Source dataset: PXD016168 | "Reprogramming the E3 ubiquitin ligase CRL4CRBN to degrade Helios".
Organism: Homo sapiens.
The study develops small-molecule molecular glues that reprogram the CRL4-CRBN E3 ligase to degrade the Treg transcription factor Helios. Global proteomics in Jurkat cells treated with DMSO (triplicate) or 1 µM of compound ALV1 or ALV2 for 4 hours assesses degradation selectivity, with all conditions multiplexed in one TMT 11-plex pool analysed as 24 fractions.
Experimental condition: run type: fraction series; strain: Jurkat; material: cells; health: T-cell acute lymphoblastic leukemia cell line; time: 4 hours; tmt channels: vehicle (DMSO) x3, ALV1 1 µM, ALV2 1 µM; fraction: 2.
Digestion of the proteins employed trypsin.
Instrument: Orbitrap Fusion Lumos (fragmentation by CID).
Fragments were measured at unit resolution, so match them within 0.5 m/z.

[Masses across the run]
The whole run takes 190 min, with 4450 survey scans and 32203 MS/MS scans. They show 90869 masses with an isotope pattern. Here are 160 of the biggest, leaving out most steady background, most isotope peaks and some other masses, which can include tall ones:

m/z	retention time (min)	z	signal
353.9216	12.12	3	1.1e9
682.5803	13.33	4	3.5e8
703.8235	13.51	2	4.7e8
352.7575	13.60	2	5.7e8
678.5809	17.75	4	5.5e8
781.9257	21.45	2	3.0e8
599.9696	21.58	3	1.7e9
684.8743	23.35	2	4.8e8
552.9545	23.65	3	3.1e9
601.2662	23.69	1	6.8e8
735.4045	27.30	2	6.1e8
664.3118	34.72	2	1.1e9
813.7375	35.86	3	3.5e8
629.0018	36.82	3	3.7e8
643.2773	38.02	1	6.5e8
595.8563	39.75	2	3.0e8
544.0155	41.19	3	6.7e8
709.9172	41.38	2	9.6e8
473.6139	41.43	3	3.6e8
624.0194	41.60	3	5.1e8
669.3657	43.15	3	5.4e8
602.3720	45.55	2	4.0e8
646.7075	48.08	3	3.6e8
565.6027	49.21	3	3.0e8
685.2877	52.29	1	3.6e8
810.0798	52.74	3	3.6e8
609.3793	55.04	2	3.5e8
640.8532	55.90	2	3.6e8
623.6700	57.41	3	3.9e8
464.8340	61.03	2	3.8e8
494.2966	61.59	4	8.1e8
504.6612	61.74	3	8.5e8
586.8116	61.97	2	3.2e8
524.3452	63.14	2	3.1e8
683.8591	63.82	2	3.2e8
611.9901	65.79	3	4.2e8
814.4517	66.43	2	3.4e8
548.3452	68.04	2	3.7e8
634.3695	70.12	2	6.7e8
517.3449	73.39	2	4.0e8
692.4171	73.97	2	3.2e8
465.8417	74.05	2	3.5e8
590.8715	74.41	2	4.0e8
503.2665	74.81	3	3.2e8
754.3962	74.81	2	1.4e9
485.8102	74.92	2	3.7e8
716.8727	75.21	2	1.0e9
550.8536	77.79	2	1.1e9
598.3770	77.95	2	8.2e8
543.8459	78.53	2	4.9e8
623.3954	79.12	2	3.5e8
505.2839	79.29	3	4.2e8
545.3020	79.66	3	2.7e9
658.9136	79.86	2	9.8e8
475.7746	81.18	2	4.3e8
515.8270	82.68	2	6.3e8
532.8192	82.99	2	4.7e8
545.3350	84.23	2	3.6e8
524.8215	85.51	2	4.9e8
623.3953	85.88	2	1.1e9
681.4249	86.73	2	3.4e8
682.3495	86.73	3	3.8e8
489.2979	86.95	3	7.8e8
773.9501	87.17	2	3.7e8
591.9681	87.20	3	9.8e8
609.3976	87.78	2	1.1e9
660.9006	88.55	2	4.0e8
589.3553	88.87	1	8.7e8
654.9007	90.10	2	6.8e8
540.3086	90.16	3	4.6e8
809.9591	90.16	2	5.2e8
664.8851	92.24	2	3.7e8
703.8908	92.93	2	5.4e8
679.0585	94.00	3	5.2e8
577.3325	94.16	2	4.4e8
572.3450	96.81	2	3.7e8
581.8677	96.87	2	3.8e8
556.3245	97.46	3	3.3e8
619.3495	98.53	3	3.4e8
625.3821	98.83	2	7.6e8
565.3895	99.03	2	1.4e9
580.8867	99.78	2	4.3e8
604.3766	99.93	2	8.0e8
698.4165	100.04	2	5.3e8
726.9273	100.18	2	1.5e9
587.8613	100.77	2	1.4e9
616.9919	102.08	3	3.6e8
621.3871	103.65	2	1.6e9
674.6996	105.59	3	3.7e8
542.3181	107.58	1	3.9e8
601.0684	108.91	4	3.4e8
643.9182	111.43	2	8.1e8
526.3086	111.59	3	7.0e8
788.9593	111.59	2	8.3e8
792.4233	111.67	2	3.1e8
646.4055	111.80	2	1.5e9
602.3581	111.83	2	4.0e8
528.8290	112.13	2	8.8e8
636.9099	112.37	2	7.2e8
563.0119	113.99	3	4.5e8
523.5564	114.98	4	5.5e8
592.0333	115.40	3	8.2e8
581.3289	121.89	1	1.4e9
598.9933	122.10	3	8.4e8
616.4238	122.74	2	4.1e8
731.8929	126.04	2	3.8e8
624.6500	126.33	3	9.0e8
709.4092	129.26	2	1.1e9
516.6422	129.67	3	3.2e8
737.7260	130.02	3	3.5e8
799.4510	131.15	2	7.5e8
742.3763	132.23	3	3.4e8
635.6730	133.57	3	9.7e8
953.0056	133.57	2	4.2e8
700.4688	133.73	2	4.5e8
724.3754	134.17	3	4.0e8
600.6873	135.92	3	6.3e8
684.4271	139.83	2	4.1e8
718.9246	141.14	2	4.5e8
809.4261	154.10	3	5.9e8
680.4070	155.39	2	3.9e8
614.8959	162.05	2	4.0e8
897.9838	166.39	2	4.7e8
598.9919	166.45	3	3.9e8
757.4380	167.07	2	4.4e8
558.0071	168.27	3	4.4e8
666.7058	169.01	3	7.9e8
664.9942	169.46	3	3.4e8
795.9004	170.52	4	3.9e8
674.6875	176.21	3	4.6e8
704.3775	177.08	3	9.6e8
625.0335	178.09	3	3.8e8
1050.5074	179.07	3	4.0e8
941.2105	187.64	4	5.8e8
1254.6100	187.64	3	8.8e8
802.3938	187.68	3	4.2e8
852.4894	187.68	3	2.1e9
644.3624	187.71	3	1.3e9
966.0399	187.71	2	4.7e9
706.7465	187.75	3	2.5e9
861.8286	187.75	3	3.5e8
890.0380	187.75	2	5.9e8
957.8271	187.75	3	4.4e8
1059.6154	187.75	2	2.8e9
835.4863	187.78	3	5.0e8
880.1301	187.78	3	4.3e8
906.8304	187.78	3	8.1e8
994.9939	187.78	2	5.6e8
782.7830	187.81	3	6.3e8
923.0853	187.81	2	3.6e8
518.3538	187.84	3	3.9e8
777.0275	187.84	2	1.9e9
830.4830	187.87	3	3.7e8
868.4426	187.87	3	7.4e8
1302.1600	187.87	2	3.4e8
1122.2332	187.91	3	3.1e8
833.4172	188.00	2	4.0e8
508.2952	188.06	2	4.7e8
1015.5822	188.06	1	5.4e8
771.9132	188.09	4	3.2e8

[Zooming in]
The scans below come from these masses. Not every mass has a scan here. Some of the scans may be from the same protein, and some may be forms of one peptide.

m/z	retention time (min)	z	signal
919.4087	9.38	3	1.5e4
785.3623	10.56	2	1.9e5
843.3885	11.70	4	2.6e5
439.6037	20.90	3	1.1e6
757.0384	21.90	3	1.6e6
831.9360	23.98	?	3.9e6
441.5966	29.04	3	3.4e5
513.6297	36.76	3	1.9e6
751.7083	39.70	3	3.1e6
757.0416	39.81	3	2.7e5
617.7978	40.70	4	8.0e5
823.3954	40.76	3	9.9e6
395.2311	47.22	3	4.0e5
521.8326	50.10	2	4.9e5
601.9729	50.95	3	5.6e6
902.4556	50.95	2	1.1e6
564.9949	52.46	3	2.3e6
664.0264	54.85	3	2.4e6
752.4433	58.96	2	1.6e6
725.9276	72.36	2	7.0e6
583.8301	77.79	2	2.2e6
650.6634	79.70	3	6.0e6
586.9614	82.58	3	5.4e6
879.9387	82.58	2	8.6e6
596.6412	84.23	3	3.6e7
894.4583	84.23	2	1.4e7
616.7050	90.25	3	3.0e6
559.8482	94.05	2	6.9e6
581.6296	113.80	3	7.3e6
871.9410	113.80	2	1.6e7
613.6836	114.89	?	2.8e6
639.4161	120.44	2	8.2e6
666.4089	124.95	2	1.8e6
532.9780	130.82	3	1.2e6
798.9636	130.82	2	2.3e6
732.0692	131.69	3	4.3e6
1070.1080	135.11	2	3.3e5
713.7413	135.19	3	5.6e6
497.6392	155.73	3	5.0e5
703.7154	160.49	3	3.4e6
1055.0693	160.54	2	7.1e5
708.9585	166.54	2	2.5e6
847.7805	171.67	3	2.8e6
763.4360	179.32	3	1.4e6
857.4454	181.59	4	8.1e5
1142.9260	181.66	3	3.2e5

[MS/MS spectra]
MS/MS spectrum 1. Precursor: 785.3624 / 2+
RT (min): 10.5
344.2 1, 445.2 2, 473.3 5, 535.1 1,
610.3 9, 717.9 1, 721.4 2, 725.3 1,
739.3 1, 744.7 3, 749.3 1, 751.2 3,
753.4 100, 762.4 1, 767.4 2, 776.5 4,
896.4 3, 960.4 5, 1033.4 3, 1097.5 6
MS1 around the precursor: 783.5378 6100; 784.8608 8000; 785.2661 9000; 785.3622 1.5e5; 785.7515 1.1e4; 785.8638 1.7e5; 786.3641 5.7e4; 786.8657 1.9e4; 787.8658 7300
Ion assignments: y5 (610.3); y9 (1097.5); b1 +[TMT6plex]-N (344.2); b2 +E (473.3); b6 (960.4); parent-H2O 2+ (776.5)
Leading candidate: [TMT6plex]-NEPQM[Oxidation]DSNYAR, 90%

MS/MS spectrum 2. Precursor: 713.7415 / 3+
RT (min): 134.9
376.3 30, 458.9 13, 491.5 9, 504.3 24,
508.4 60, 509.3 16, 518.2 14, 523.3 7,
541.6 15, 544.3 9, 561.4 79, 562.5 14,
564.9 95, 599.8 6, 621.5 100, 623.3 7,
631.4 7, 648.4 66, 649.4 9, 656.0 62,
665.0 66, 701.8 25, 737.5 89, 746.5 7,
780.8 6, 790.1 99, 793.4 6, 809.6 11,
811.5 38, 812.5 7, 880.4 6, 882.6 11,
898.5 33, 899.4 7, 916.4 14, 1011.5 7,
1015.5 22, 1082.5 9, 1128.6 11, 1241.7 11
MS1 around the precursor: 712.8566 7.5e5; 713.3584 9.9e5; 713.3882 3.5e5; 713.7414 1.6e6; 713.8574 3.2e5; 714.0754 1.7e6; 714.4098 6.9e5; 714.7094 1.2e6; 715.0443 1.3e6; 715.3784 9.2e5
Ion assignments: y1 +K[TMT6plex] (376.3); y2 +Q (504.3); y3 +G (561.4); y4 +S (648.4); y5 +Y (811.5); y6 +S (898.5); y7 +L (1011.5); b3 +[TMT6plex]-VNT (544.3); b7 (916.4); b7 2+ (458.9); b8 +V (1015.5); b8 2+ (508.4); b9 +L (1128.6); b9 2+ (564.9); b10 +L (1241.7); b10 2+ (621.5); b11 2+ +S (665.0); b13 2+ +YS (790.1); b15 2+ +GQ (882.6); y5-H2O (793.4); y6-H2O (880.4); b11-H2O 2+ (656.0); b12-H2O 2+ (737.5); b13-H2O 2+ (780.8); b14-H2O 2+ (809.6); y3 isotope (562.5); y4 isotope (649.4); y5 isotope (812.5)
Leading candidate: [TMT6plex]-VNTSEGVVLLSYSGQK[TMT6plex], 99%

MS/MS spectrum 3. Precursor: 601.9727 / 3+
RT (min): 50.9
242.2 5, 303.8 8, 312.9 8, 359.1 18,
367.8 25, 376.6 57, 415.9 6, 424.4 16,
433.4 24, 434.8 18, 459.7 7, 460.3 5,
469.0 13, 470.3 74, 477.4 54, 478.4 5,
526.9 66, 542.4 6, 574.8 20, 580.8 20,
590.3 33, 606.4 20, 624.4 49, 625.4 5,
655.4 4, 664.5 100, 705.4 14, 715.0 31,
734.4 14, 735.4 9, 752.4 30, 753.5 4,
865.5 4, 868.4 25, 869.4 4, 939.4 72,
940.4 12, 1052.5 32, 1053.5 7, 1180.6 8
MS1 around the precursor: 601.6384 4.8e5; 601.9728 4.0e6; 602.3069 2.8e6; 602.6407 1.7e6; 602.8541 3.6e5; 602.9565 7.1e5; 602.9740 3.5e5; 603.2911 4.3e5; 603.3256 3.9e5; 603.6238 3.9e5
Ion assignments: y2 +TK[TMT6plex] (477.4); y3 +M[Oxidation] (624.4); y3 2+ (312.9); y4 +Q (752.4); y4 2+ (376.6); y5 +L (865.5); y5 2+ (433.4); y6 2+ +A (469.0); b4 (705.4); b5 +Y (868.4); b5 2+ (434.8); b6 +A (939.4); b6 2+ (470.3); b7 +L (1052.5); b7 2+ (526.9); b8 +Q (1180.6); b9 2+ +M[Oxidation] (664.5); b10 2+ +T (715.0); y3-H2O (606.4); y4-H2O (734.4); y5-H2O 2+ (424.4); b9-H2O 2+ (655.4); y2 isotope (478.4); y3 isotope (625.4); y4 isotope (753.5); b5 isotope (869.4); b6 isotope (940.4); b7 isotope (1053.5)
Leading candidate: [TMT6plex]-DC[Carbamidomethyl]EAYALQM[Oxidation]TK[TMT6plex], 99%

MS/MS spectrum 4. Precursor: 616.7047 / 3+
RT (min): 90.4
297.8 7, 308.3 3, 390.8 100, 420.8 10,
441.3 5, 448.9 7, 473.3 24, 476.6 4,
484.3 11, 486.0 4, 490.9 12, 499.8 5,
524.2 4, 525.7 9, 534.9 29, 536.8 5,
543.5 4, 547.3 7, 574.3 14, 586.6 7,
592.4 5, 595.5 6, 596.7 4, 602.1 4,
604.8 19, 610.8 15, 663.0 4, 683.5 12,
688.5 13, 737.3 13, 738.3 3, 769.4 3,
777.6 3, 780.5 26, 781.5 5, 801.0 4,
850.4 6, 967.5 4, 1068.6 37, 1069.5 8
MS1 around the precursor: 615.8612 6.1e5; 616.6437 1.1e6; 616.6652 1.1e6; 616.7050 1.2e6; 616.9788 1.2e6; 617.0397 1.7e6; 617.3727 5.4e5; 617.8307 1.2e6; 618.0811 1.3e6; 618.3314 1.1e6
Ion assignments: y2 +PK[TMT6plex] (473.3); y4 +PI (683.5); y5 +P (780.5); y5 2+ (390.8); y6 2+ +T (441.3); b7 2+ (448.9); b8 +A (967.5); b8 2+ (484.3); b9 +T (1068.6); b9 2+ (534.9); b12 2+ +PPI (688.5); b13 2+ +P (737.3); b10-H2O 2+ (574.3); a6 (769.4); parent-H2O 3+ (610.8); y5 isotope (781.5); b9 isotope (1069.5)
Leading candidate: [TMT6plex]-SQTPPGVATPPIPK[TMT6plex], 90%

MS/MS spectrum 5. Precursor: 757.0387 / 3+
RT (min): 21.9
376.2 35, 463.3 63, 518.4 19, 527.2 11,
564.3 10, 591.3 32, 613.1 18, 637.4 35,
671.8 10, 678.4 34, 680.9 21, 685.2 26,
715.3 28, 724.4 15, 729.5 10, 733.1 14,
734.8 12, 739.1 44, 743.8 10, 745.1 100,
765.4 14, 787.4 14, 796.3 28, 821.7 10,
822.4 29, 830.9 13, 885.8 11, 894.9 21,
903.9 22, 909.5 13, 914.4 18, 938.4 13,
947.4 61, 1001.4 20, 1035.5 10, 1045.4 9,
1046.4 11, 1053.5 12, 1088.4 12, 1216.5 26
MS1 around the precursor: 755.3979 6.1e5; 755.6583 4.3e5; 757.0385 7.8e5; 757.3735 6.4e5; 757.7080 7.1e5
Ion assignments: y1 +K[TMT6plex] (376.2); y2 +S (463.3); y3 +Q (591.3); y4 +S (678.4); y5 +S (765.4); y6 +G (822.4); y7 +S (909.5); y9 +GS (1053.5); y9 2+ (527.2); b6 (914.4); b7 +S (1001.4); b8 +S (1088.4); b9 +Q (1216.5); b10 2+ +G (637.4); b11 2+ +S (680.9); b12 2+ +S (724.4); b14 2+ +GS (796.3); b16 2+ +SQ (903.9); b17 2+ +S (947.4); y9-H2O (1035.5); b11-H2O 2+ (671.8); b12-H2O 2+ (715.3); b13-H2O 2+ (743.8); b14-H2O 2+ (787.4); b15-H2O 2+ (830.9); b16-H2O 2+ (894.9); b17-H2O 2+ (938.4)
Leading candidate: [TMT6plex]-LSSSM[Oxidation]YSSQGSSGSSQSK[TMT6plex], 99%

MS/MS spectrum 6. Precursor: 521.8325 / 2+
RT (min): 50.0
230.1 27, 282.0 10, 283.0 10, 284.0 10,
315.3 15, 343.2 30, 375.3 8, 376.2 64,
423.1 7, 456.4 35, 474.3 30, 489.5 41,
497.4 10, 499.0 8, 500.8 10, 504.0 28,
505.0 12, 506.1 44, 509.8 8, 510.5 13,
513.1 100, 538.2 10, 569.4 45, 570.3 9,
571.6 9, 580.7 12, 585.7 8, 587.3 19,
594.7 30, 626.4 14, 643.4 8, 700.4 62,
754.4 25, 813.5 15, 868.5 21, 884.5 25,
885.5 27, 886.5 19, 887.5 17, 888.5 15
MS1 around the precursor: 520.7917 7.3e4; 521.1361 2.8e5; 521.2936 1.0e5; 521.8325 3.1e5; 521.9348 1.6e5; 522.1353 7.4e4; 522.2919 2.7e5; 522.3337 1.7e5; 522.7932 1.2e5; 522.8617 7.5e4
Ion assignments: y4 (474.3); y5 +L (587.3); y6 +L (700.4); b1 +[TMT6plex]-I (343.2); b2 +L (456.4); b3 +L (569.4); b4 +G (626.4); b5 +Q (754.4); b6 +N (868.5); a1 (315.3); parent-H2O 2+ (513.1)
Leading candidate: [TMT6plex]-ILLGQNR, 95%

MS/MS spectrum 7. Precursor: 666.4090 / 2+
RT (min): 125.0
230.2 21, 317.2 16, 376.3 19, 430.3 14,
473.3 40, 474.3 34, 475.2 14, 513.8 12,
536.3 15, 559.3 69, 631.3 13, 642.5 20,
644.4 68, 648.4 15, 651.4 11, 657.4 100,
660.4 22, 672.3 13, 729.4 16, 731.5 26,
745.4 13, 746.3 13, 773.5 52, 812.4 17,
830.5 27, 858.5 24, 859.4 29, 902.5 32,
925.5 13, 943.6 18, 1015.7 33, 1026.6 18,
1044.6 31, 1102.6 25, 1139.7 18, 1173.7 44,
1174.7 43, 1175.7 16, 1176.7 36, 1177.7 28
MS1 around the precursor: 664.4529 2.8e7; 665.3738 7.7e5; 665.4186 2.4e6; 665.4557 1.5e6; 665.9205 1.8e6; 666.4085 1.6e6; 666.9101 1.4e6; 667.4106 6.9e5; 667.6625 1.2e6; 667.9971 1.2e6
Ion assignments: y6 (660.4); y7 +L (773.5); y8 +E (902.5); y9 +I (1015.7); b1 +[TMT6plex]-S (317.2); b2 +I (430.3); b3 +E (559.3); b4 +L (672.3); b5 +G (729.4); b6 +T (830.5); b7 +L (943.6); b8 +T (1044.6); y6-H2O (642.5); b6-H2O (812.4); b7-H2O (925.5); b8-H2O (1026.6); b9-H2O (1139.7); parent-H2O 2+ (657.4)
Leading candidate: [TMT6plex]-SIELGTLTIR, 99%

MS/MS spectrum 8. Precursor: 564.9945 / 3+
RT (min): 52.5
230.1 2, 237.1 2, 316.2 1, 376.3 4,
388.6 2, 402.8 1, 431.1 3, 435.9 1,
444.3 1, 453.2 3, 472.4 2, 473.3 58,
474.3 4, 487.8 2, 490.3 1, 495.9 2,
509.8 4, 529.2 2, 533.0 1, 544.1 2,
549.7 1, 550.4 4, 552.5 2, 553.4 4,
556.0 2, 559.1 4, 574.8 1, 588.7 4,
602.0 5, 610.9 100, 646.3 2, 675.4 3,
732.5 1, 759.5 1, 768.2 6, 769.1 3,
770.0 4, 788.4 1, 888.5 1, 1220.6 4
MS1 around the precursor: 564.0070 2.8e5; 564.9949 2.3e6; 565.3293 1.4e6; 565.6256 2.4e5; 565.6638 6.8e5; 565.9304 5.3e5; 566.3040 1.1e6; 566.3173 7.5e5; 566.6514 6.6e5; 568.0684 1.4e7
Ion assignments: y1 +K[TMT6plex] (376.3); y4 +SDP (675.4); b6 2+ (453.2); y2 or b2 (473.3); y9 2+ or b9 2+ (610.9); parent-H2O 3+ (559.1)
Leading candidate: [TMT6plex]-SRPSFTISDPK[TMT6plex], 99%

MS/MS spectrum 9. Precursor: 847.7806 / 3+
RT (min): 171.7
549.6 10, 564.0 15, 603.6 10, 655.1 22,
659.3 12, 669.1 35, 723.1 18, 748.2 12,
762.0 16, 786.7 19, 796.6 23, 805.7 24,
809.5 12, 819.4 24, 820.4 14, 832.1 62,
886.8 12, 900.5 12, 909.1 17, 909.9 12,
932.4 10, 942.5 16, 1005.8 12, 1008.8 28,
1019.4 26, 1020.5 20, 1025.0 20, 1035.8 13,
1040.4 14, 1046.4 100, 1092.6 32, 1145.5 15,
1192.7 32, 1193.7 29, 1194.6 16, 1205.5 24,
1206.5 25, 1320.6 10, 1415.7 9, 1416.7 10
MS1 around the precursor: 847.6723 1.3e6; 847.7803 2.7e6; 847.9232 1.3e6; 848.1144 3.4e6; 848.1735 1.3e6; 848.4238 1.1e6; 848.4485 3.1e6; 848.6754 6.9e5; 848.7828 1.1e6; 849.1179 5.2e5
Ion assignments: y5 (659.3); y6 +C[Carbamidomethyl] (819.4); y7 +I (932.4); y8 +S (1019.4); y9 +W (1205.5); y11 +PI (1415.7); y16 2+ (909.1); y18 2+ +RP (1035.8); b9 2+ (564.0); b11 2+ +PI (669.1); b12 2+ +W (762.0); b13 2+ +S (805.7); b15 2+ +IC[Carbamidomethyl] (942.5); b17 2+ +WN (1092.6); b13-H2O 2+ (796.6); y6 isotope (820.4); y8 isotope (1020.5); y11 isotope (1416.7)
Leading candidate: [TMT6plex]-IERPGGSLSPIWSIC[Carbamidomethyl]WNPSR, 90%

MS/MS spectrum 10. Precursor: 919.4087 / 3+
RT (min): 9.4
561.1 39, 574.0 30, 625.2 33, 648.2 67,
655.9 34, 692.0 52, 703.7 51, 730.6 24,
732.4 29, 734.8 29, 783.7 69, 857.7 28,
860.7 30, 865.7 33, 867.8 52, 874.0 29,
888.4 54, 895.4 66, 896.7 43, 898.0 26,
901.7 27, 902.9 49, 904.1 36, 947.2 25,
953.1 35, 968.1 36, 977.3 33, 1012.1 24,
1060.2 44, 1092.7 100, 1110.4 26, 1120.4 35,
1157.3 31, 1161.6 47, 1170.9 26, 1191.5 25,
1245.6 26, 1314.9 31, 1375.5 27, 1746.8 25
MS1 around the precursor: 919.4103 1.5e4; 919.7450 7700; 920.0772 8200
Ion assignments: no ion series assigned
Leading candidate: no confident match

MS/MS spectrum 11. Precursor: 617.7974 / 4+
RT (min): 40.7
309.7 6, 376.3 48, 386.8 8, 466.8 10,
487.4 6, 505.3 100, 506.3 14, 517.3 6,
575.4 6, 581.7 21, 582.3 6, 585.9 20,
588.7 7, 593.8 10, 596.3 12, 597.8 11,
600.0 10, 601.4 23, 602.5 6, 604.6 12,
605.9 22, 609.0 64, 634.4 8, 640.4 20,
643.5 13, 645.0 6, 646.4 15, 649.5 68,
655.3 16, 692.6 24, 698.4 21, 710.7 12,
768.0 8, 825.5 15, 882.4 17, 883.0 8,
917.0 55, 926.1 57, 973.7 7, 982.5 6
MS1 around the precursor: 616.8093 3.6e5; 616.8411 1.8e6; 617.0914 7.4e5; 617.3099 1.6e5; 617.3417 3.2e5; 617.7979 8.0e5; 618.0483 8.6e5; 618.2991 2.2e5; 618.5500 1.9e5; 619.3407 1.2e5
Ion assignments: y1 +K[TMT6plex] (376.3); y2 +E (505.3); y3 2+ +L (309.7); b3 +[TMT6plex]-HLY (643.5); b4 2+ +E (386.8); b5 2+ +C[Carbamidomethyl] (466.8); b6 2+ +T (517.3); b7 2+ +E (581.7); b8 2+ +E (646.4); b9 2+ +E (710.7); b10 2+ +N (768.0); b11 2+ +D (825.5); b12 2+ +N (882.4); b13 2+ +S (926.1); b14 2+ +L (982.5); y2-H2O (487.4); y3-NH3 (601.4); y9-H2O 2+ (645.0); b13-H2O 2+ (917.0); b14-H2O 2+ (973.7); y2 isotope (506.3); y3-NH3 isotope (602.5)
Leading candidate: [TMT6plex]-HLYEC[Carbamidomethyl]TEEENDNSLEK[TMT6plex], 99%

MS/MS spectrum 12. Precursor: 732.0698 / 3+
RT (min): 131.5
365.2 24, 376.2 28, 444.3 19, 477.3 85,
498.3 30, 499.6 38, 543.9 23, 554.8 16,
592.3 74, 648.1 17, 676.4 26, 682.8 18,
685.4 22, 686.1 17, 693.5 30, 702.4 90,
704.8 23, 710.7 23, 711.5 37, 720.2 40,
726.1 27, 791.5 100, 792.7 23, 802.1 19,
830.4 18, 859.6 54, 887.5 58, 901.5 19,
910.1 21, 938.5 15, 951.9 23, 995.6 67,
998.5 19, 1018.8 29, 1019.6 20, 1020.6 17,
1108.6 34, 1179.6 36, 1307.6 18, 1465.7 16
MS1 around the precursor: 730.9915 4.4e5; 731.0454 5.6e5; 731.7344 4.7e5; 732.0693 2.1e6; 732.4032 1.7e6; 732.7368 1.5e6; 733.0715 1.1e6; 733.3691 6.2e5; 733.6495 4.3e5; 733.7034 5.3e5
Ion assignments: y1 +K[TMT6plex] (376.2); y2 +T (477.3); y3 +D (592.3); y5 +TH (830.4); y6 +G (887.5); y6 2+ (444.3); y8 2+ +AQ (543.9); y11 2+ +FGL (702.4); b4 (676.4); b5 +D (791.5); b6 +F (938.5); b7 +G (995.6); b7 2+ (498.3); b8 +L (1108.6); b8 2+ (554.8); b9 +A (1179.6); b10 +Q (1307.6); b11 2+ +G (682.8); b12 +T (1465.7); b13 2+ +H (802.1); b14 2+ +D (859.6); b15 2+ +T (910.1); y7-NH3 (998.5); y11-H2O 2+ (693.5); a1 or y4 2+ (365.2); parent-H2O 3+ (726.1)
Leading candidate: [TMT6plex]-YALVDFGLAQGTHDTK[TMT6plex], 99%

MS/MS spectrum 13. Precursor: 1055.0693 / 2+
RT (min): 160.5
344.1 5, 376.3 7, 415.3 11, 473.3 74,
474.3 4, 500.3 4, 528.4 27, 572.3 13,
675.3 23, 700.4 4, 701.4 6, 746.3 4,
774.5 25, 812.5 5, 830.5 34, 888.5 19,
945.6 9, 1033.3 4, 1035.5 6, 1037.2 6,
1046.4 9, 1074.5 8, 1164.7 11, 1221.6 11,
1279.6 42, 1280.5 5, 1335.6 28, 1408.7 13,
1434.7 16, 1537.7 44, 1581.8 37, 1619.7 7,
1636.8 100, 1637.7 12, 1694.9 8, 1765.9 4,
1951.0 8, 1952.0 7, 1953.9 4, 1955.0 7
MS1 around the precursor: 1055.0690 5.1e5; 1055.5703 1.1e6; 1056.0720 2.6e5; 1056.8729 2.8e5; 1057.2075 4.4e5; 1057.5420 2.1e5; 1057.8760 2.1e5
Ion assignments: y1 +K[TMT6plex] (376.3); y2 +P (473.3); y3 +V (572.3); y4 +E (701.4); y5 +E (830.5); y6 +D (945.6); y7 +E (1074.5); y8 +F (1221.6); y9 +N (1335.6); y10 +V (1434.7); y11 +F (1581.8); y12 +I (1694.9); y13 +A (1765.9); b1 +[TMT6plex]-N (344.1); b2 +A (415.3); b3 +I (528.4); b4 +F (675.3); b5 +V (774.5); b6 +N (888.5); b7 +F (1035.5); b8 +E (1164.7); b9 +D (1279.6); b10 +E (1408.7); b11 +E (1537.7); b12 +V (1636.8); y5-H2O (812.5); b12-NH3 (1619.7); a3 (500.3); parent-H2O 2+ (1046.4); y2 isotope (474.3); b9 isotope (1280.5); b12 isotope (1637.7)
Leading candidate: [TMT6plex]-NAIFVNFEDEEVPK[TMT6plex], 99%

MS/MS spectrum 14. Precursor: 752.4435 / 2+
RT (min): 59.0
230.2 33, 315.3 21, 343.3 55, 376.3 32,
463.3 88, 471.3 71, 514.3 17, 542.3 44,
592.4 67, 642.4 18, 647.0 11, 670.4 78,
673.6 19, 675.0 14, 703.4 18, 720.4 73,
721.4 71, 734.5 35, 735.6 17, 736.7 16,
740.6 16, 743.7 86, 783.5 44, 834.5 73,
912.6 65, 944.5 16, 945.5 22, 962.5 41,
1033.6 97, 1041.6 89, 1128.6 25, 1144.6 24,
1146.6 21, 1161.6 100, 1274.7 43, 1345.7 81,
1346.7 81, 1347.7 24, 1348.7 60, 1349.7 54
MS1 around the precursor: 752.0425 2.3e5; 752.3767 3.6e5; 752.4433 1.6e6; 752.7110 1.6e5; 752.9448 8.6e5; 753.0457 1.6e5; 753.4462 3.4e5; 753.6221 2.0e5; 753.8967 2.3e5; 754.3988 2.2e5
Ion assignments: y1 +K[TMT6plex] (376.3); y2 +S (463.3); y3 +E (592.4); y4 +E (721.4); y5 +L (834.5); y6 +Q (962.5); y7 +A (1033.6); y8 +Q (1161.6); b1 +[TMT6plex]-L (343.3); b2 +Q (471.3); b3 +A (542.3); b4 +Q (670.4); b5 +L (783.5); b6 +E (912.6); b7 +E (1041.6); b8 +S (1128.6); y4-H2O (703.4); y6-H2O (944.5); y6-NH3 (945.5); y8-NH3 (1144.6); a1 (315.3); a3 (514.3); a4 (642.4); parent-H2O 2+ (743.7)
Leading candidate: [TMT6plex]-LQAQLEESK[TMT6plex], 99%

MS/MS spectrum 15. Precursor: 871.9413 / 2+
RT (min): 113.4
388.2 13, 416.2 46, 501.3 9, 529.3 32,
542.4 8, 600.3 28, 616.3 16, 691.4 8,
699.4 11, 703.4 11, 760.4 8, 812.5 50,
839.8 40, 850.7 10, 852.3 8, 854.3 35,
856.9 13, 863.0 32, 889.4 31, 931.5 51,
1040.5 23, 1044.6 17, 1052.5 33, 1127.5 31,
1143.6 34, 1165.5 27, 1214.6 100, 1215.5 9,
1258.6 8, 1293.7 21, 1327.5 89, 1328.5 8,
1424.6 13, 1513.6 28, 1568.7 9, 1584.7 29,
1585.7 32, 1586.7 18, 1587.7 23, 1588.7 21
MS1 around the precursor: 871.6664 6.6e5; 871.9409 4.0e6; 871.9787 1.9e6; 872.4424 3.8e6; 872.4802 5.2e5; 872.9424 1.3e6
Ion assignments: y6 (691.4); y7 +Y (854.3); y9 +GE (1040.5); y10 +S (1127.5); y11 +S (1214.6); y12 +I (1327.5); b1 +[TMT6plex]-W (416.2); b2 +I (529.3); b3 +S (616.3); b4 +S (703.4); b5 +G (760.4); b6 +E (889.4); b7 +Y (1052.5); b8 +I (1165.5); b9 +Q (1293.7); b10 +M (1424.6); b12 +SG (1568.7); a1 (388.2); a2 (501.3); parent-H2O 2+ (863.0); y11 isotope (1215.5); y12 isotope (1328.5)
Leading candidate: [TMT6plex]-WISSGEYIQMSGR, 99%

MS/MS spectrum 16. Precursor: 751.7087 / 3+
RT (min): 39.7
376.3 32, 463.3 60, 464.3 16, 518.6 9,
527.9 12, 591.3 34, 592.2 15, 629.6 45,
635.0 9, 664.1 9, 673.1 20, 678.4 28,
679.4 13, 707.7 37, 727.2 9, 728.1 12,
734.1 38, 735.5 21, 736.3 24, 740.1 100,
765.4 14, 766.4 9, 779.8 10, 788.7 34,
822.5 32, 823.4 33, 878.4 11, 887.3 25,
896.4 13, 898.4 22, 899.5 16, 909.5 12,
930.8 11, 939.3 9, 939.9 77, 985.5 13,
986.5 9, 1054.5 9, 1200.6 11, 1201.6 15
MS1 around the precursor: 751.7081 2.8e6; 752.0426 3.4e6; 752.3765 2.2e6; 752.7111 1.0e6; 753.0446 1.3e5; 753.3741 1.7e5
Against scan 5, this peptide measures about 15.99 Da lighter. The peaks in common include scan 5's y1, y2, y3, y5, y6 and y7. Moved by the same mass, divided by the ion's charge: that scan's b6 to 898.4, b7 to 985.5, b9 to 1200.6, b10 2+ to 629.6, b11 2+ to 673.1.
Ion assignments: y1 +K[TMT6plex] (376.3); y2 +S (463.3); y3 +Q (591.3); y5 +SS (765.4); y6 +G (822.5); y7 +S (909.5); y11 2+ (635.0); b5 (735.5); b6 +Y (898.4); b7 +S (985.5); b9 +SQ (1200.6); b10 2+ +G (629.6); b11 2+ +S (673.1); b14 2+ +SGS (788.7); b17 2+ +SQS (939.3); b8-H2O (1054.5); y4 or y12 2+ (678.4); y2 isotope (464.3); y3 isotope (592.2); b7 isotope (986.5)
Leading candidate: [TMT6plex]-LSSSMYSSQGSSGSSQSK[TMT6plex], 99%

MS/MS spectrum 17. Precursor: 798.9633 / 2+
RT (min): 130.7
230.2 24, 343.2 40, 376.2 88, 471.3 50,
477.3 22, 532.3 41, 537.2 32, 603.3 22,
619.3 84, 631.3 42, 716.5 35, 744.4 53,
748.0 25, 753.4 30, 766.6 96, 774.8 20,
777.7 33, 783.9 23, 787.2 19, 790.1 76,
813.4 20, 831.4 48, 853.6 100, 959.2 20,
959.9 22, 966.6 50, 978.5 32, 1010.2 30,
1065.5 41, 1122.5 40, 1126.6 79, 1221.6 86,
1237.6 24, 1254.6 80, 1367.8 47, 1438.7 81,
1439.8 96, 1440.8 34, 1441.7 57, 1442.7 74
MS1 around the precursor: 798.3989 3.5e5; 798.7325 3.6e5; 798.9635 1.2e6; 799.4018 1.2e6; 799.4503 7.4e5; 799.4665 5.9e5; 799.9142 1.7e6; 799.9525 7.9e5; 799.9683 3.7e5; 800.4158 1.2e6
Ion assignments: y1 +K[TMT6plex] (376.2); y3 +GV (532.3); y4 +S (619.3); y5 +F (766.6); y6 +S (853.6); y7 +L (966.6); y8 +C[Carbamidomethyl] (1126.6); y9 +Q (1254.6); b1 +[TMT6plex]-L (343.2); b2 +Q (471.3); b3 +C[Carbamidomethyl] (631.3); b4 +L (744.4); b5 +S (831.4); b6 +F (978.5); b7 +S (1065.5); b8 +G (1122.5); b9 +V (1221.6); y9-NH3 (1237.6); b5-H2O (813.4); a3 (603.3); parent-H2O 2+ (790.1)
Leading candidate: [TMT6plex]-LQC[Carbamidomethyl]LSFSGVK[TMT6plex], 99%

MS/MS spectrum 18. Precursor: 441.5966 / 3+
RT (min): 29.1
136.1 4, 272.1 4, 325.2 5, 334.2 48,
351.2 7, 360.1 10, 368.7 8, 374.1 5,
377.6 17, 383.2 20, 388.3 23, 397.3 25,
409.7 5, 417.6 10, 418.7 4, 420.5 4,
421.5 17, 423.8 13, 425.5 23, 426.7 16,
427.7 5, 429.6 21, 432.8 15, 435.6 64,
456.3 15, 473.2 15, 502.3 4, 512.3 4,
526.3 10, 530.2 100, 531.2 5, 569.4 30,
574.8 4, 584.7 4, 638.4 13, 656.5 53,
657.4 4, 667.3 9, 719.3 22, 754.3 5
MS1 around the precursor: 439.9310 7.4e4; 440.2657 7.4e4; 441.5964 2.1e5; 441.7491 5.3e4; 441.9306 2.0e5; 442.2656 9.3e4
Ion assignments: y2 +PR (272.1); y4 +SN (473.2); y5 +G (530.2); y6 +H (667.3); y6 2+ (334.2); y7 +S (754.3); y7 2+ (377.6); b2 +[TMT6plex]-LL (456.3); b3 +L (569.4); b4 +S (656.5); b5 2+ +H (397.3); b8 2+ +GSN (526.3); b9 2+ +P (574.8); y5-H2O (512.3); y6-H2O 2+ (325.2); y7-H2O 2+ (368.7); b4-H2O (638.4); b5-H2O 2+ (388.3); parent-H2O 3+ (435.6); y5 isotope (531.2); b4 isotope (657.4)
Leading candidate: [TMT6plex]-LLLSHGSNPR, 99%

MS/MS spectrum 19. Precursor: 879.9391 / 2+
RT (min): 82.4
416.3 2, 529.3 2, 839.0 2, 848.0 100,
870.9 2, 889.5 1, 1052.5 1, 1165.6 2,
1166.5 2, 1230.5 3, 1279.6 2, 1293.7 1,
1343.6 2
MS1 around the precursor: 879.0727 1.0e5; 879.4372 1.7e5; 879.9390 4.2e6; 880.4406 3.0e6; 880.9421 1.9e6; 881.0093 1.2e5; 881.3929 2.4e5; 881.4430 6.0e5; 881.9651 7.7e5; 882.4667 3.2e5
Relative to scan 15, the neutral mass is about 16.00 Da heavier. Shared peaks include scan 15's b1, b2, b6, b7, b8 and b9. Shifted by that mass: scan 15's y11 to 1230.5, y12 to 1343.6.
Ion assignments: y11 (1230.5); y12 +I (1343.6); b1 +[TMT6plex]-W (416.3); b2 +I (529.3); b6 (889.5); b7 +Y (1052.5); b8 +I (1165.6); b9 +Q (1293.7); b8 isotope (1166.5)
Leading candidate: [TMT6plex]-WISSGEYIQM[Oxidation]SGR, 90%

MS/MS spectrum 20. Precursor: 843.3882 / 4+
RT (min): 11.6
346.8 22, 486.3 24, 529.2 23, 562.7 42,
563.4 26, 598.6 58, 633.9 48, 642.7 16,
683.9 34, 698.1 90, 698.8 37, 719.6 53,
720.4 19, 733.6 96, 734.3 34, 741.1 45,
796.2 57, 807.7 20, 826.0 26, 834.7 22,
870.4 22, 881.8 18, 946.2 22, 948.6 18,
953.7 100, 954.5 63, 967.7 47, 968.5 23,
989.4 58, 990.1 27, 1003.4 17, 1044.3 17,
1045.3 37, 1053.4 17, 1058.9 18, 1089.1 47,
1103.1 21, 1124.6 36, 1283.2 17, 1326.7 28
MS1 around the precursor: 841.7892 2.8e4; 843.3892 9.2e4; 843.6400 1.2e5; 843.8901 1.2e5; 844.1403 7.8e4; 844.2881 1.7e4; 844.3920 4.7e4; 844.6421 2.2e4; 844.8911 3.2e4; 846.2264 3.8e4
Ion assignments: y4 (529.2); y8 (870.4); y14 2+ (741.1); y18 2+ (953.7); y19 2+ +A (989.4); y20 2+ +Q (1053.4); b3 +[TMT6plex]-AGQ (486.3); b6 +PHS (807.7); b9 2+ +SS[Formyl]D (562.7); b10 2+ +A (598.6); b11 2+ +A (633.9); b12 2+ +Q (698.1); b13 2+ +A (733.6); b17 2+ (946.2); b22 3+ (796.2); b23 3+ +D (834.7); y20-H2O 2+ (1044.3); b16 2+ or b25 3+ (881.8)
Leading candidate: [TMT6plex]-AGQPHSSS[Formyl]DAAQAPAEQPHSSSDAAQAPC[Carbamidomethyl]PR, 15%; alternatively [TMT6plex]-AGQPHSS[Formyl]SDAAQAPAEQPHSSSDAAQAPC[Carbamidomethyl]PR, 15%; alternatively [TMT6plex]-AGQPHS[Formyl]SSDAAQAPAEQPHSSSDAAQAPC[Carbamidomethyl]PR, 10%; alternatively another sequence or form, 60%

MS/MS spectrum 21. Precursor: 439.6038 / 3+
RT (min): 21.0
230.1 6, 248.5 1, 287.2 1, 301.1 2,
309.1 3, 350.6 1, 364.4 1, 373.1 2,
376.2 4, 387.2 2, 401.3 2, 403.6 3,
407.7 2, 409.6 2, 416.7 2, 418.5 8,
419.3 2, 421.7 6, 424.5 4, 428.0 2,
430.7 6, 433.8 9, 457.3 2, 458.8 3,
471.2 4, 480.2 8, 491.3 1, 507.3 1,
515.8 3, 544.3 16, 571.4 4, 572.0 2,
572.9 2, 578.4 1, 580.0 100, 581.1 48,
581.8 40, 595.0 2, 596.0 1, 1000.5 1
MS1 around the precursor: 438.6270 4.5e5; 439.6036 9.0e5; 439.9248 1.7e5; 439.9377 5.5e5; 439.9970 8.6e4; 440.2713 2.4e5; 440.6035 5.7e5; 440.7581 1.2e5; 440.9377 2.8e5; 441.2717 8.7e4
Ion assignments: y1 +K[TMT6plex] (376.2); y3 2+ +IQ (309.1); y5 2+ +EN (430.7); b6 2+ (471.2); y5-H2O 2+ (421.7); parent-H2O 3+ (433.8)
Leading candidate: [TMT6plex]-ARENIQK[TMT6plex], 45%; alternatively [TMT6plex]-DINQLQK[TMT6plex], 15%; alternatively another sequence or form, 40%

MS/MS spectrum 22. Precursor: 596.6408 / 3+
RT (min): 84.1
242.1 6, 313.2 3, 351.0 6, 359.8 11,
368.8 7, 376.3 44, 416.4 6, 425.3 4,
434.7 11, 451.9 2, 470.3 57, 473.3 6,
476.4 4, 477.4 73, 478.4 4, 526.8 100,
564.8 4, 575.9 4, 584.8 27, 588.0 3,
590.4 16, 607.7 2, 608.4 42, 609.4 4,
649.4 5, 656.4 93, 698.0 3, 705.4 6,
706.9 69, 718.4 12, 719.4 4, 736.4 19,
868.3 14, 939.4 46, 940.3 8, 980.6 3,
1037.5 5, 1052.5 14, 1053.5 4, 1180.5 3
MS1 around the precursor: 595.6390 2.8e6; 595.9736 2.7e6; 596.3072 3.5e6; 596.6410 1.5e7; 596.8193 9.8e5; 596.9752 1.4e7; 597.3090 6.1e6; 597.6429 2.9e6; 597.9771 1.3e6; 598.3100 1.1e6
Against scan 3, this peptide measures about 16.00 Da lighter. Shared peaks include that scan's b5, b5 2+, b6, b6 2+, b7, b7 2+, b8 and y2. Moved by the same mass, divided by the ion's charge: that scan's b9 2+ to 656.4, b10 2+ to 706.9, y3 to 608.4, y4 to 736.4, y4 2+ to 368.8.
Ion assignments: y1 +K[TMT6plex] (376.3); y2 +T (477.4); y3 +M (608.4); y4 +Q (736.4); y4 2+ (368.8); y5 2+ +L (425.3); b4 (705.4); b5 +Y (868.3); b5 2+ (434.7); b6 +A (939.4); b6 2+ (470.3); b7 +L (1052.5); b7 2+ (526.8); b8 +Q (1180.5); b9 2+ +M (656.4); b10 2+ +T (706.9); y4-H2O (718.4); y4-H2O 2+ (359.8); y5-H2O 2+ (416.4); y6-H2O 2+ (451.9); b10-H2O 2+ (698.0); y2 isotope (478.4); y3 isotope (609.4); b6 isotope (940.3); b7 isotope (1053.5)
Leading candidate: [TMT6plex]-DC[Carbamidomethyl]EAYALQMTK[TMT6plex], 99%

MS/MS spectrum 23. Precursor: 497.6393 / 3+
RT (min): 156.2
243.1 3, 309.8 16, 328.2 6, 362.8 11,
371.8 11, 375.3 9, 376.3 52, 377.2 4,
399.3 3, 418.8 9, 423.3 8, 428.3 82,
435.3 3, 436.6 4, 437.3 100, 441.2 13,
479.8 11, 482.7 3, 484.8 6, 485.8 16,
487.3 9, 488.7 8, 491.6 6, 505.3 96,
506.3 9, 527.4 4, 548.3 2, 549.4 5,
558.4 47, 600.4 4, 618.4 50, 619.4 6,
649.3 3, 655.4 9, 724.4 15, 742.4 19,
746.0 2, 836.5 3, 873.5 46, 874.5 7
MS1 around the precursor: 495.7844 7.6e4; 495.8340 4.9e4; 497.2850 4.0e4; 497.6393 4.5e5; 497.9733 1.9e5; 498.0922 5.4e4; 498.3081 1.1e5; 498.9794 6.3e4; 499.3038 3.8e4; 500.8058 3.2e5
Ion assignments: y1 +K[TMT6plex] (376.3); y2 +E (505.3); y3 +L (618.4); y3 2+ (309.8); y4 2+ +M (375.3); y5 +S (836.5); y5 2+ (418.8); y6 2+ +Q (482.7); b3 +[TMT6plex]-ALI (527.4); b4 +Q (655.4); b4 2+ (328.2); b5 +S (742.4); b5 2+ (371.8); b6 +M (873.5); b6 2+ (437.3); b8 2+ +LE (558.4); y2-H2O (487.3); y3-H2O (600.4); b5-H2O (724.4); b5-H2O 2+ (362.8); b6-H2O 2+ (428.3); b7-H2O 2+ (484.8); b8-H2O 2+ (549.4); parent-H2O 3+ (491.6); y1 isotope (377.2); y2 isotope (506.3); y3 isotope (619.4); b6 isotope (874.5)
Leading candidate: [TMT6plex]-ALIQSMLEK[TMT6plex], 99%

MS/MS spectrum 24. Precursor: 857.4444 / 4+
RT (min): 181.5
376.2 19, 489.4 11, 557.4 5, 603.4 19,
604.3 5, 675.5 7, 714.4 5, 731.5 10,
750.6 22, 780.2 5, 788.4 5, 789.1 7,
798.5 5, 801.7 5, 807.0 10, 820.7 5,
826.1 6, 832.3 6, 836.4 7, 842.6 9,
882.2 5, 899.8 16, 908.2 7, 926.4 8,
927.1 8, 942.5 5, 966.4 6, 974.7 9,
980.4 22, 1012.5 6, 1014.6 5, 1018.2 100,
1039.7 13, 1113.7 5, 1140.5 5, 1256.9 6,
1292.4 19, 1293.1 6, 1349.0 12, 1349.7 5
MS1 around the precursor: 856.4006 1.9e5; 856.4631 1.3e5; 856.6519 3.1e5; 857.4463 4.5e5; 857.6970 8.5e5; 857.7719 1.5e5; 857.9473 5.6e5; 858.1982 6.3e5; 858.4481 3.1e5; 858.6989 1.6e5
Ion assignments: y1 +K[TMT6plex] (376.2); y2 +I (489.4); y3 +N (603.4); y4 +Q (731.5); y14 2+ (908.2); b5 (798.5); b7 +SE (1014.6); b8 +V (1113.7); b11 2+ +EQE (750.6); b12 2+ +L (807.0); b13 2+ +A (842.6); b20 2+ (1256.9); b21 2+ +A (1292.4); b22 2+ +L (1349.0); b25 3+ +QNI (1018.2); y4-NH3 (714.4); y3 isotope (604.3)
Leading candidate: [TMT6plex]-NLLEVSEVEQELAC[Carbamidomethyl]QNDHSSALQNIK[TMT6plex], 90%

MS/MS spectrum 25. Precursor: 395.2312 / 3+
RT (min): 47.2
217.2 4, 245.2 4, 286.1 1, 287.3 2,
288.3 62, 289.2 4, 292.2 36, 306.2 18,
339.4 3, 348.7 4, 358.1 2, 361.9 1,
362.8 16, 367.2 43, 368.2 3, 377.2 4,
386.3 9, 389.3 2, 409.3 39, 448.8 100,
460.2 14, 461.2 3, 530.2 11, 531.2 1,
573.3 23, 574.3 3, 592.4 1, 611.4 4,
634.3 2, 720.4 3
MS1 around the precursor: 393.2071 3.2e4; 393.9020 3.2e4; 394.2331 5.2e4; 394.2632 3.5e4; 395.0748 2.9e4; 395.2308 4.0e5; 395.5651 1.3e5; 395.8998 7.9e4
Ion assignments: y2 +LR (288.3); y4 +GD (460.2); y5 +L (573.3); y6 +F (720.4); y7 2+ +P (409.3); b1 +[TMT6plex]-H (367.2); b3 +PF (611.4); b3 2+ (306.2); b4 2+ +L (362.8); b6 2+ +GD (448.8); y3-NH3 (386.3); a1 (339.4); parent-H2O 3+ (389.3); b1 isotope (368.2); y4 isotope (461.2); y5 isotope (574.3)
Leading candidate: [TMT6plex]-HPFLGDLR, 99%

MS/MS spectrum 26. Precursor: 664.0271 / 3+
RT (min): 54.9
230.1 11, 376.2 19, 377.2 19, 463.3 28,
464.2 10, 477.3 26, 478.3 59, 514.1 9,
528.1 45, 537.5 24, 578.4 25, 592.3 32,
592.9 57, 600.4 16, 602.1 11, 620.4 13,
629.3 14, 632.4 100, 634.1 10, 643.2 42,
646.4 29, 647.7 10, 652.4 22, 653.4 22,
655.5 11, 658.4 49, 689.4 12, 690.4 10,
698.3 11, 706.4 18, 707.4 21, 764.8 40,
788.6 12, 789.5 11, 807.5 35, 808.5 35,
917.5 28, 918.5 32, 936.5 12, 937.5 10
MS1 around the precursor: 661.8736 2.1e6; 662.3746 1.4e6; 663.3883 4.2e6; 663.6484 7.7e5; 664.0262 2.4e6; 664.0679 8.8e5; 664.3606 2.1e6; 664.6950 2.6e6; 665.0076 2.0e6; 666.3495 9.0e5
Ion assignments: y1 +K[TMT6plex] (376.2); y2 +S (463.3); y3 +D (578.4); y4 +Q (706.4); y5 +T (807.5); y6 +E (936.5); y7 2+ +H (537.5); y8 2+ +E (602.1); b4 (689.4); b5 +V (788.6); b6 +E (917.5); b7 2+ +H (528.1); b8 2+ +E (592.3); b9 2+ +T (643.2); b11 2+ +QD (764.8); parent-H2O 3+ (658.4); y2 isotope (464.2)
Leading candidate: [TMT6plex]-AQFLVEHETQDSK[TMT6plex], 99%

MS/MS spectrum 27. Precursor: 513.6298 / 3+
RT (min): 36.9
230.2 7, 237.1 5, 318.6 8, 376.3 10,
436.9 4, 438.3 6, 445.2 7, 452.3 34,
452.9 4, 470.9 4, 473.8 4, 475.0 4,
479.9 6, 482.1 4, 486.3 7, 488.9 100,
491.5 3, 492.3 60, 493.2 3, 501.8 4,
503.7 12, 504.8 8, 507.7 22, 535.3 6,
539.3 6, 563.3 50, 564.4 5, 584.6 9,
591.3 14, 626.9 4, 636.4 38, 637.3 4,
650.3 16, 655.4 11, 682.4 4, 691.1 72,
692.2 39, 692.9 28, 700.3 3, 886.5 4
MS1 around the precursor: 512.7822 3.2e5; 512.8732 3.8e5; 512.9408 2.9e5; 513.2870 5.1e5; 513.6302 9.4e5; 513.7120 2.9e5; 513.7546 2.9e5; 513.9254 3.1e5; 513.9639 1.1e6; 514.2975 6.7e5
Ion assignments: y1 +K[TMT6plex] (376.3); y2 +Y (539.3); y3 +P (636.4); y5 2+ +PR (445.2); y6 2+ +S (488.9); y8 2+ +FE (626.9); b3 +[TMT6plex]-GFE (563.3); b4 +S (650.3); b6 2+ +PR (452.3); b6-NH3 (886.5); a3 (535.3); parent-H2O 3+ (507.7); b3 isotope (564.4); y3 isotope (637.3)
Leading candidate: [TMT6plex]-GFESPRPYK[TMT6plex], 99%

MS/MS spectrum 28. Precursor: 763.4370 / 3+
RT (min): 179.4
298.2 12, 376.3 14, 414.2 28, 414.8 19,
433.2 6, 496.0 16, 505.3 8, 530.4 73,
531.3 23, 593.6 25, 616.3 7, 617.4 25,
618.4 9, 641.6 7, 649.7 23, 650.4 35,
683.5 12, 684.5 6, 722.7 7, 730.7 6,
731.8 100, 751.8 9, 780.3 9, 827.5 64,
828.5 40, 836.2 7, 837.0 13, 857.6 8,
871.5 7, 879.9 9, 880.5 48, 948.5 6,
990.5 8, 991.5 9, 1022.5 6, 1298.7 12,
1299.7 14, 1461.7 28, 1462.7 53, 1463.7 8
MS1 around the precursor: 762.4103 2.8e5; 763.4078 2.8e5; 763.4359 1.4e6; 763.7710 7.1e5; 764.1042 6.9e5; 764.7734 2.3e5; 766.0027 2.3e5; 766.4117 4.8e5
Ion assignments: y1 +K[TMT6plex] (376.3); y2 +G (433.2); y3 +P (530.4); y4 +S (617.4); y7 +YPL (990.5); y7 2+ (496.0); b4 (683.5); b9 2+ (593.6); b10 +L (1298.7); b10 2+ (649.7); b12 2+ +YP (780.3); b14 2+ +LS (879.9); y6 2+ or b6 2+ (414.2); y11 2+ or b11 2+ (731.8); y6 or b6 (827.5); y11 or b11 (1461.7); y3 isotope (531.3); y4 isotope (618.4); b4 isotope (684.5)
Leading candidate: [TMT6plex]-NLLLSGDNELYPLSPGK[TMT6plex], 99%

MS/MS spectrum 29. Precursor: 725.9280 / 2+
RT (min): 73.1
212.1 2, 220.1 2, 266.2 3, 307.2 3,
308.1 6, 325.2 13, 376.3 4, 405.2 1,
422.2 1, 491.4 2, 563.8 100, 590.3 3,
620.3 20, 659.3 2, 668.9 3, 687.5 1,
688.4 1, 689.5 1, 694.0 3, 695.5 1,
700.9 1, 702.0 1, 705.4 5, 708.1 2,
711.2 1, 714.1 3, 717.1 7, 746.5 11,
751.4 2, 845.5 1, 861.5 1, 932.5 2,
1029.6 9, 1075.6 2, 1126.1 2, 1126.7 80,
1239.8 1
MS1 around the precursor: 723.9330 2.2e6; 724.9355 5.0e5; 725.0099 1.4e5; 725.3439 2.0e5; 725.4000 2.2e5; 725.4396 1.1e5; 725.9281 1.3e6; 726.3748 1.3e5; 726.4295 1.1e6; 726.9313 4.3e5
Ion assignments: y1 +K[TMT6plex] (376.3); y3 +VD (590.3); y4 +V (689.5); y5 +G (746.5); y8 +PSV (1029.6); y9 +P (1126.7); y9 2+ (563.8); y10 2+ +L (620.3); y11 2+ +P (668.9); b2 +NP (212.1); b3 +L (325.2); b4 +P (422.2); b7 +PSV (705.4); b9 +GV (861.5); b11 +VD (1075.6); b3-H2O (307.2); b3-NH3 (308.1); b4-NH3 (405.2); parent-H2O 2+ (717.1)
Leading candidate: NPLPPSVGVVDK[TMT6plex], 99%

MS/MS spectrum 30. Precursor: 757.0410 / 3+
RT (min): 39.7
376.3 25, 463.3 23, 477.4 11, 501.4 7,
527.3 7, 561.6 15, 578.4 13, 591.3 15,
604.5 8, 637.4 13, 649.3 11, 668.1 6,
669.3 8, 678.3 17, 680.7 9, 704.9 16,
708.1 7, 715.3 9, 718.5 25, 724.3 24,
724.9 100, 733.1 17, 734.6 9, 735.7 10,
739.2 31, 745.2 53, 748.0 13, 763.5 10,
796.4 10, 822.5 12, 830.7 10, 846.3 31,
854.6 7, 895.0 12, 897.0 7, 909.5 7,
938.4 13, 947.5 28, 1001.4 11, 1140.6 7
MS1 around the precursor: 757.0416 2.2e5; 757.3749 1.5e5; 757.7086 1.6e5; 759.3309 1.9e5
The same precursor as scan 5, but 18 min later. Shared peaks include scan 5's b17 2+, y1, y2, y3, y4, y6, y7 and y9 2+.
Ion assignments: y1 +K[TMT6plex] (376.3); y2 +S (463.3); y3 +Q (591.3); y4 +S (678.3); y6 +GS (822.5); y7 +S (909.5); y9 2+ +GS (527.3); b4 (604.5); b7 +M[Oxidation]YS (1001.4); b7 2+ (501.4); b10 2+ +SQG (637.4); b11 2+ +S (680.7); b12 2+ +S (724.3); b14 2+ +GS (796.4); b17 2+ +SQS (947.5); y12-H2O 2+ (669.3); b12-H2O 2+ (715.3); b16-H2O 2+ (895.0); b17-H2O 2+ (938.4)
Leading candidate: [TMT6plex]-LSSSM[Oxidation]YSSQGSSGSSQSK[TMT6plex], 99%

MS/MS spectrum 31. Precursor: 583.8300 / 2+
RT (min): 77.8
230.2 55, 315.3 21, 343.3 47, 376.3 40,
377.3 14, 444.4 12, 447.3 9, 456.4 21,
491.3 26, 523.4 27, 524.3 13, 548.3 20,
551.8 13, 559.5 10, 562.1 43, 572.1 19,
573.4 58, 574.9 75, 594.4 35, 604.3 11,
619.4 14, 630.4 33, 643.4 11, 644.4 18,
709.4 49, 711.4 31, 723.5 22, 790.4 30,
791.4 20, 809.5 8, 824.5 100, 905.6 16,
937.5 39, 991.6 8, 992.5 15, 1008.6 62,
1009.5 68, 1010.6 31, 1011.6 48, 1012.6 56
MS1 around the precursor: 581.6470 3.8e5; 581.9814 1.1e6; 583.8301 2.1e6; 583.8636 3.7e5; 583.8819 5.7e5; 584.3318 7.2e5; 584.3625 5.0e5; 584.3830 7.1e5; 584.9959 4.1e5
Ion assignments: y5 (572.1); y6 +A (643.4); y7 +F (790.4); b4 (709.4); b6 +PV (905.6); b7 +S (992.5); parent-H2O 2+ (574.9)
Leading candidate: [TMT6plex]-FFANPVSR, 90%

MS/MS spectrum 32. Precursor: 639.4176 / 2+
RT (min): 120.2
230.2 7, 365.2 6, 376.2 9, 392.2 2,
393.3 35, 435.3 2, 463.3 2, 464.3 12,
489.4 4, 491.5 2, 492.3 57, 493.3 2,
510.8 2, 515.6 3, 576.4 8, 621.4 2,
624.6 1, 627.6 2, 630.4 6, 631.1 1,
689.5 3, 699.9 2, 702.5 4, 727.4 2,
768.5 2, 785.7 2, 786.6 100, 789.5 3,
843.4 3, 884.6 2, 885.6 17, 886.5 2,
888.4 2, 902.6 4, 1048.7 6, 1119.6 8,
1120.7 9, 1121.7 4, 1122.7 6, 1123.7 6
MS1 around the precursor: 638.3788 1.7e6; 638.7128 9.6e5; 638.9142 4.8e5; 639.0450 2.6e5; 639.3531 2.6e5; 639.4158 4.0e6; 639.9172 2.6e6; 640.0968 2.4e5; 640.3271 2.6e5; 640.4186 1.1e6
Ion assignments: y1 +K[TMT6plex] (376.2); y2 +L (489.4); y3 +S (576.4); y4 +L (689.5); b4 (702.5); b5 +S (789.5); b6 +L (902.6); b6-NH3 (885.6); parent-H2O 2+ (630.4); b6-NH3 isotope (886.5)
Leading candidate: [TMT6plex]-M[Oxidation]VLLSLK[TMT6plex], 98%

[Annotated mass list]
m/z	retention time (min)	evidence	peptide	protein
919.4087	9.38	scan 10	unassigned	-
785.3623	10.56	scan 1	[TMT6plex]-NEPQM[Oxidation]DSNYAR	MRTFB
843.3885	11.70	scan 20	[TMT6plex]-AGQPHSSS[Formyl]DAAQAPAEQPHSSSDAAQAPC[Carbamidomethyl]PR (only a guess)	MPG, if the peptide is right
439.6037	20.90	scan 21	[TMT6plex]-ARENIQK[TMT6plex] (only a guess)	-
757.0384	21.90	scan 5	[TMT6plex]-LSSSM[Oxidation]YSSQGSSGSSQSK[TMT6plex]	MED1
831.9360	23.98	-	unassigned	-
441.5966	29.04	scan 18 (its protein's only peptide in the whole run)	[TMT6plex]-LLLSHGSNPR	ANKRD39 (rests on one peptide)
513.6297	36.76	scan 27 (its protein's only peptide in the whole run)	[TMT6plex]-GFESPRPYK[TMT6plex]	TAF2 (rests on one peptide)
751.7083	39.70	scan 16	[TMT6plex]-LSSSMYSSQGSSGSSQSK[TMT6plex]	MED1
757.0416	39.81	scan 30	[TMT6plex]-LSSSM[Oxidation]YSSQGSSGSSQSK[TMT6plex]	MED1
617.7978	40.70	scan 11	[TMT6plex]-HLYEC[Carbamidomethyl]TEEENDNSLEK[TMT6plex]	MIOS
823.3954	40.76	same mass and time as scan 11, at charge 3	[TMT6plex]-HLYEC[Carbamidomethyl]TEEENDNSLEK[TMT6plex]	MIOS
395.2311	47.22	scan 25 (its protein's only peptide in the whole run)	[TMT6plex]-HPFLGDLR	MAGED4 (rests on one peptide)
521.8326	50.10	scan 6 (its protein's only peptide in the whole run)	[TMT6plex]-ILLGQNR	N4BP2L2 (rests on one peptide)
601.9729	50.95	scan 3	[TMT6plex]-DC[Carbamidomethyl]EAYALQM[Oxidation]TK[TMT6plex]	MTREX
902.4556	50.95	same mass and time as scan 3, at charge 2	[TMT6plex]-DC[Carbamidomethyl]EAYALQM[Oxidation]TK[TMT6plex]	MTREX
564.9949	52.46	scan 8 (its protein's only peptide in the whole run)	[TMT6plex]-SRPSFTISDPK[TMT6plex]	TSEN2 (rests on one peptide)
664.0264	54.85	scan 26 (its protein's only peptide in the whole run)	[TMT6plex]-AQFLVEHETQDSK[TMT6plex]	PTPDC1 (rests on one peptide)
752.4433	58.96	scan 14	[TMT6plex]-LQAQLEESK[TMT6plex]	PIBF1
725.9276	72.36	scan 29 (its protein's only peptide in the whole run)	NPLPPSVGVVDK[TMT6plex]	SERBP1 (rests on one peptide)
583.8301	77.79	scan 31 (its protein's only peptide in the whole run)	[TMT6plex]-FFANPVSR	GAB3 (rests on one peptide)
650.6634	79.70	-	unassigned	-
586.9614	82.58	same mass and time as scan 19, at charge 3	[TMT6plex]-WISSGEYIQM[Oxidation]SGR	MTREX
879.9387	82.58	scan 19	[TMT6plex]-WISSGEYIQM[Oxidation]SGR	MTREX
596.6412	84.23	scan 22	[TMT6plex]-DC[Carbamidomethyl]EAYALQMTK[TMT6plex]	MTREX
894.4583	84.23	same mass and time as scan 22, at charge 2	[TMT6plex]-DC[Carbamidomethyl]EAYALQMTK[TMT6plex]	MTREX
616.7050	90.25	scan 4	[TMT6plex]-SQTPPGVATPPIPK[TMT6plex]	MED1
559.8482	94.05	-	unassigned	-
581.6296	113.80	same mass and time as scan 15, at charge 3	[TMT6plex]-WISSGEYIQMSGR	MTREX
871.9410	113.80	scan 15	[TMT6plex]-WISSGEYIQMSGR	MTREX
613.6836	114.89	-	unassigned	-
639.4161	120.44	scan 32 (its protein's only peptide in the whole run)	[TMT6plex]-M[Oxidation]VLLSLK[TMT6plex]	FAM135B (rests on one peptide)
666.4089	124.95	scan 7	[TMT6plex]-SIELGTLTIR	IFT122
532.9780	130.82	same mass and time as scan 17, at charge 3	[TMT6plex]-LQC[Carbamidomethyl]LSFSGVK[TMT6plex]	IFT122
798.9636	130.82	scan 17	[TMT6plex]-LQC[Carbamidomethyl]LSFSGVK[TMT6plex]	IFT122
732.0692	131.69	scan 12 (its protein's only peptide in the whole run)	[TMT6plex]-YALVDFGLAQGTHDTK[TMT6plex]	CDC7 (rests on one peptide)
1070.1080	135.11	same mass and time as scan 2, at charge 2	[TMT6plex]-VNTSEGVVLLSYSGQK[TMT6plex]	SPEN
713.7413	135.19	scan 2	[TMT6plex]-VNTSEGVVLLSYSGQK[TMT6plex]	SPEN
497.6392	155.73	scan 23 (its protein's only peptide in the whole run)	[TMT6plex]-ALIQSMLEK[TMT6plex]	HPS5 (rests on one peptide)
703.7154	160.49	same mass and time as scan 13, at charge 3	[TMT6plex]-NAIFVNFEDEEVPK[TMT6plex]	GTF3C5
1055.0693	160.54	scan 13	[TMT6plex]-NAIFVNFEDEEVPK[TMT6plex]	GTF3C5
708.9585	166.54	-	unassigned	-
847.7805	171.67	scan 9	[TMT6plex]-IERPGGSLSPIWSIC[Carbamidomethyl]WNPSR	a variant or close relative of IFT122
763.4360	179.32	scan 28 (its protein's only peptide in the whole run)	[TMT6plex]-NLLLSGDNELYPLSPGK[TMT6plex]	OSBPL5 (rests on one peptide)
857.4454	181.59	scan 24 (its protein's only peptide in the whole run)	[TMT6plex]-NLLEVSEVEQELAC[Carbamidomethyl]QNDHSSALQNIK[TMT6plex]	VPS45 (rests on one peptide)
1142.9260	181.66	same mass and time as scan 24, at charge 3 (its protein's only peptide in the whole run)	[TMT6plex]-NLLEVSEVEQELAC[Carbamidomethyl]QNDHSSALQNIK[TMT6plex]	VPS45 (rests on one peptide)

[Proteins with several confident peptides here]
- Scans 3, 15, 19 and 22: 2 peptides of Exosome RNA helicase MTR4 (MTREX, P42285). These scans cover residues 398-408 and 511-523 of its 1042 residues.
- Scans 4, 5, 16 and 30: 2 peptides of Mediator of RNA polymerase II transcription subunit 1 (MED1, Q15648). These scans cover residues 1049-1062 and 1127-1144 of its 1581 residues.
- Scans 7, 9 and 17: 3 peptides of Intraflagellar transport protein 122 homolog (IFT122, Q9HBG6) or of its close relatives.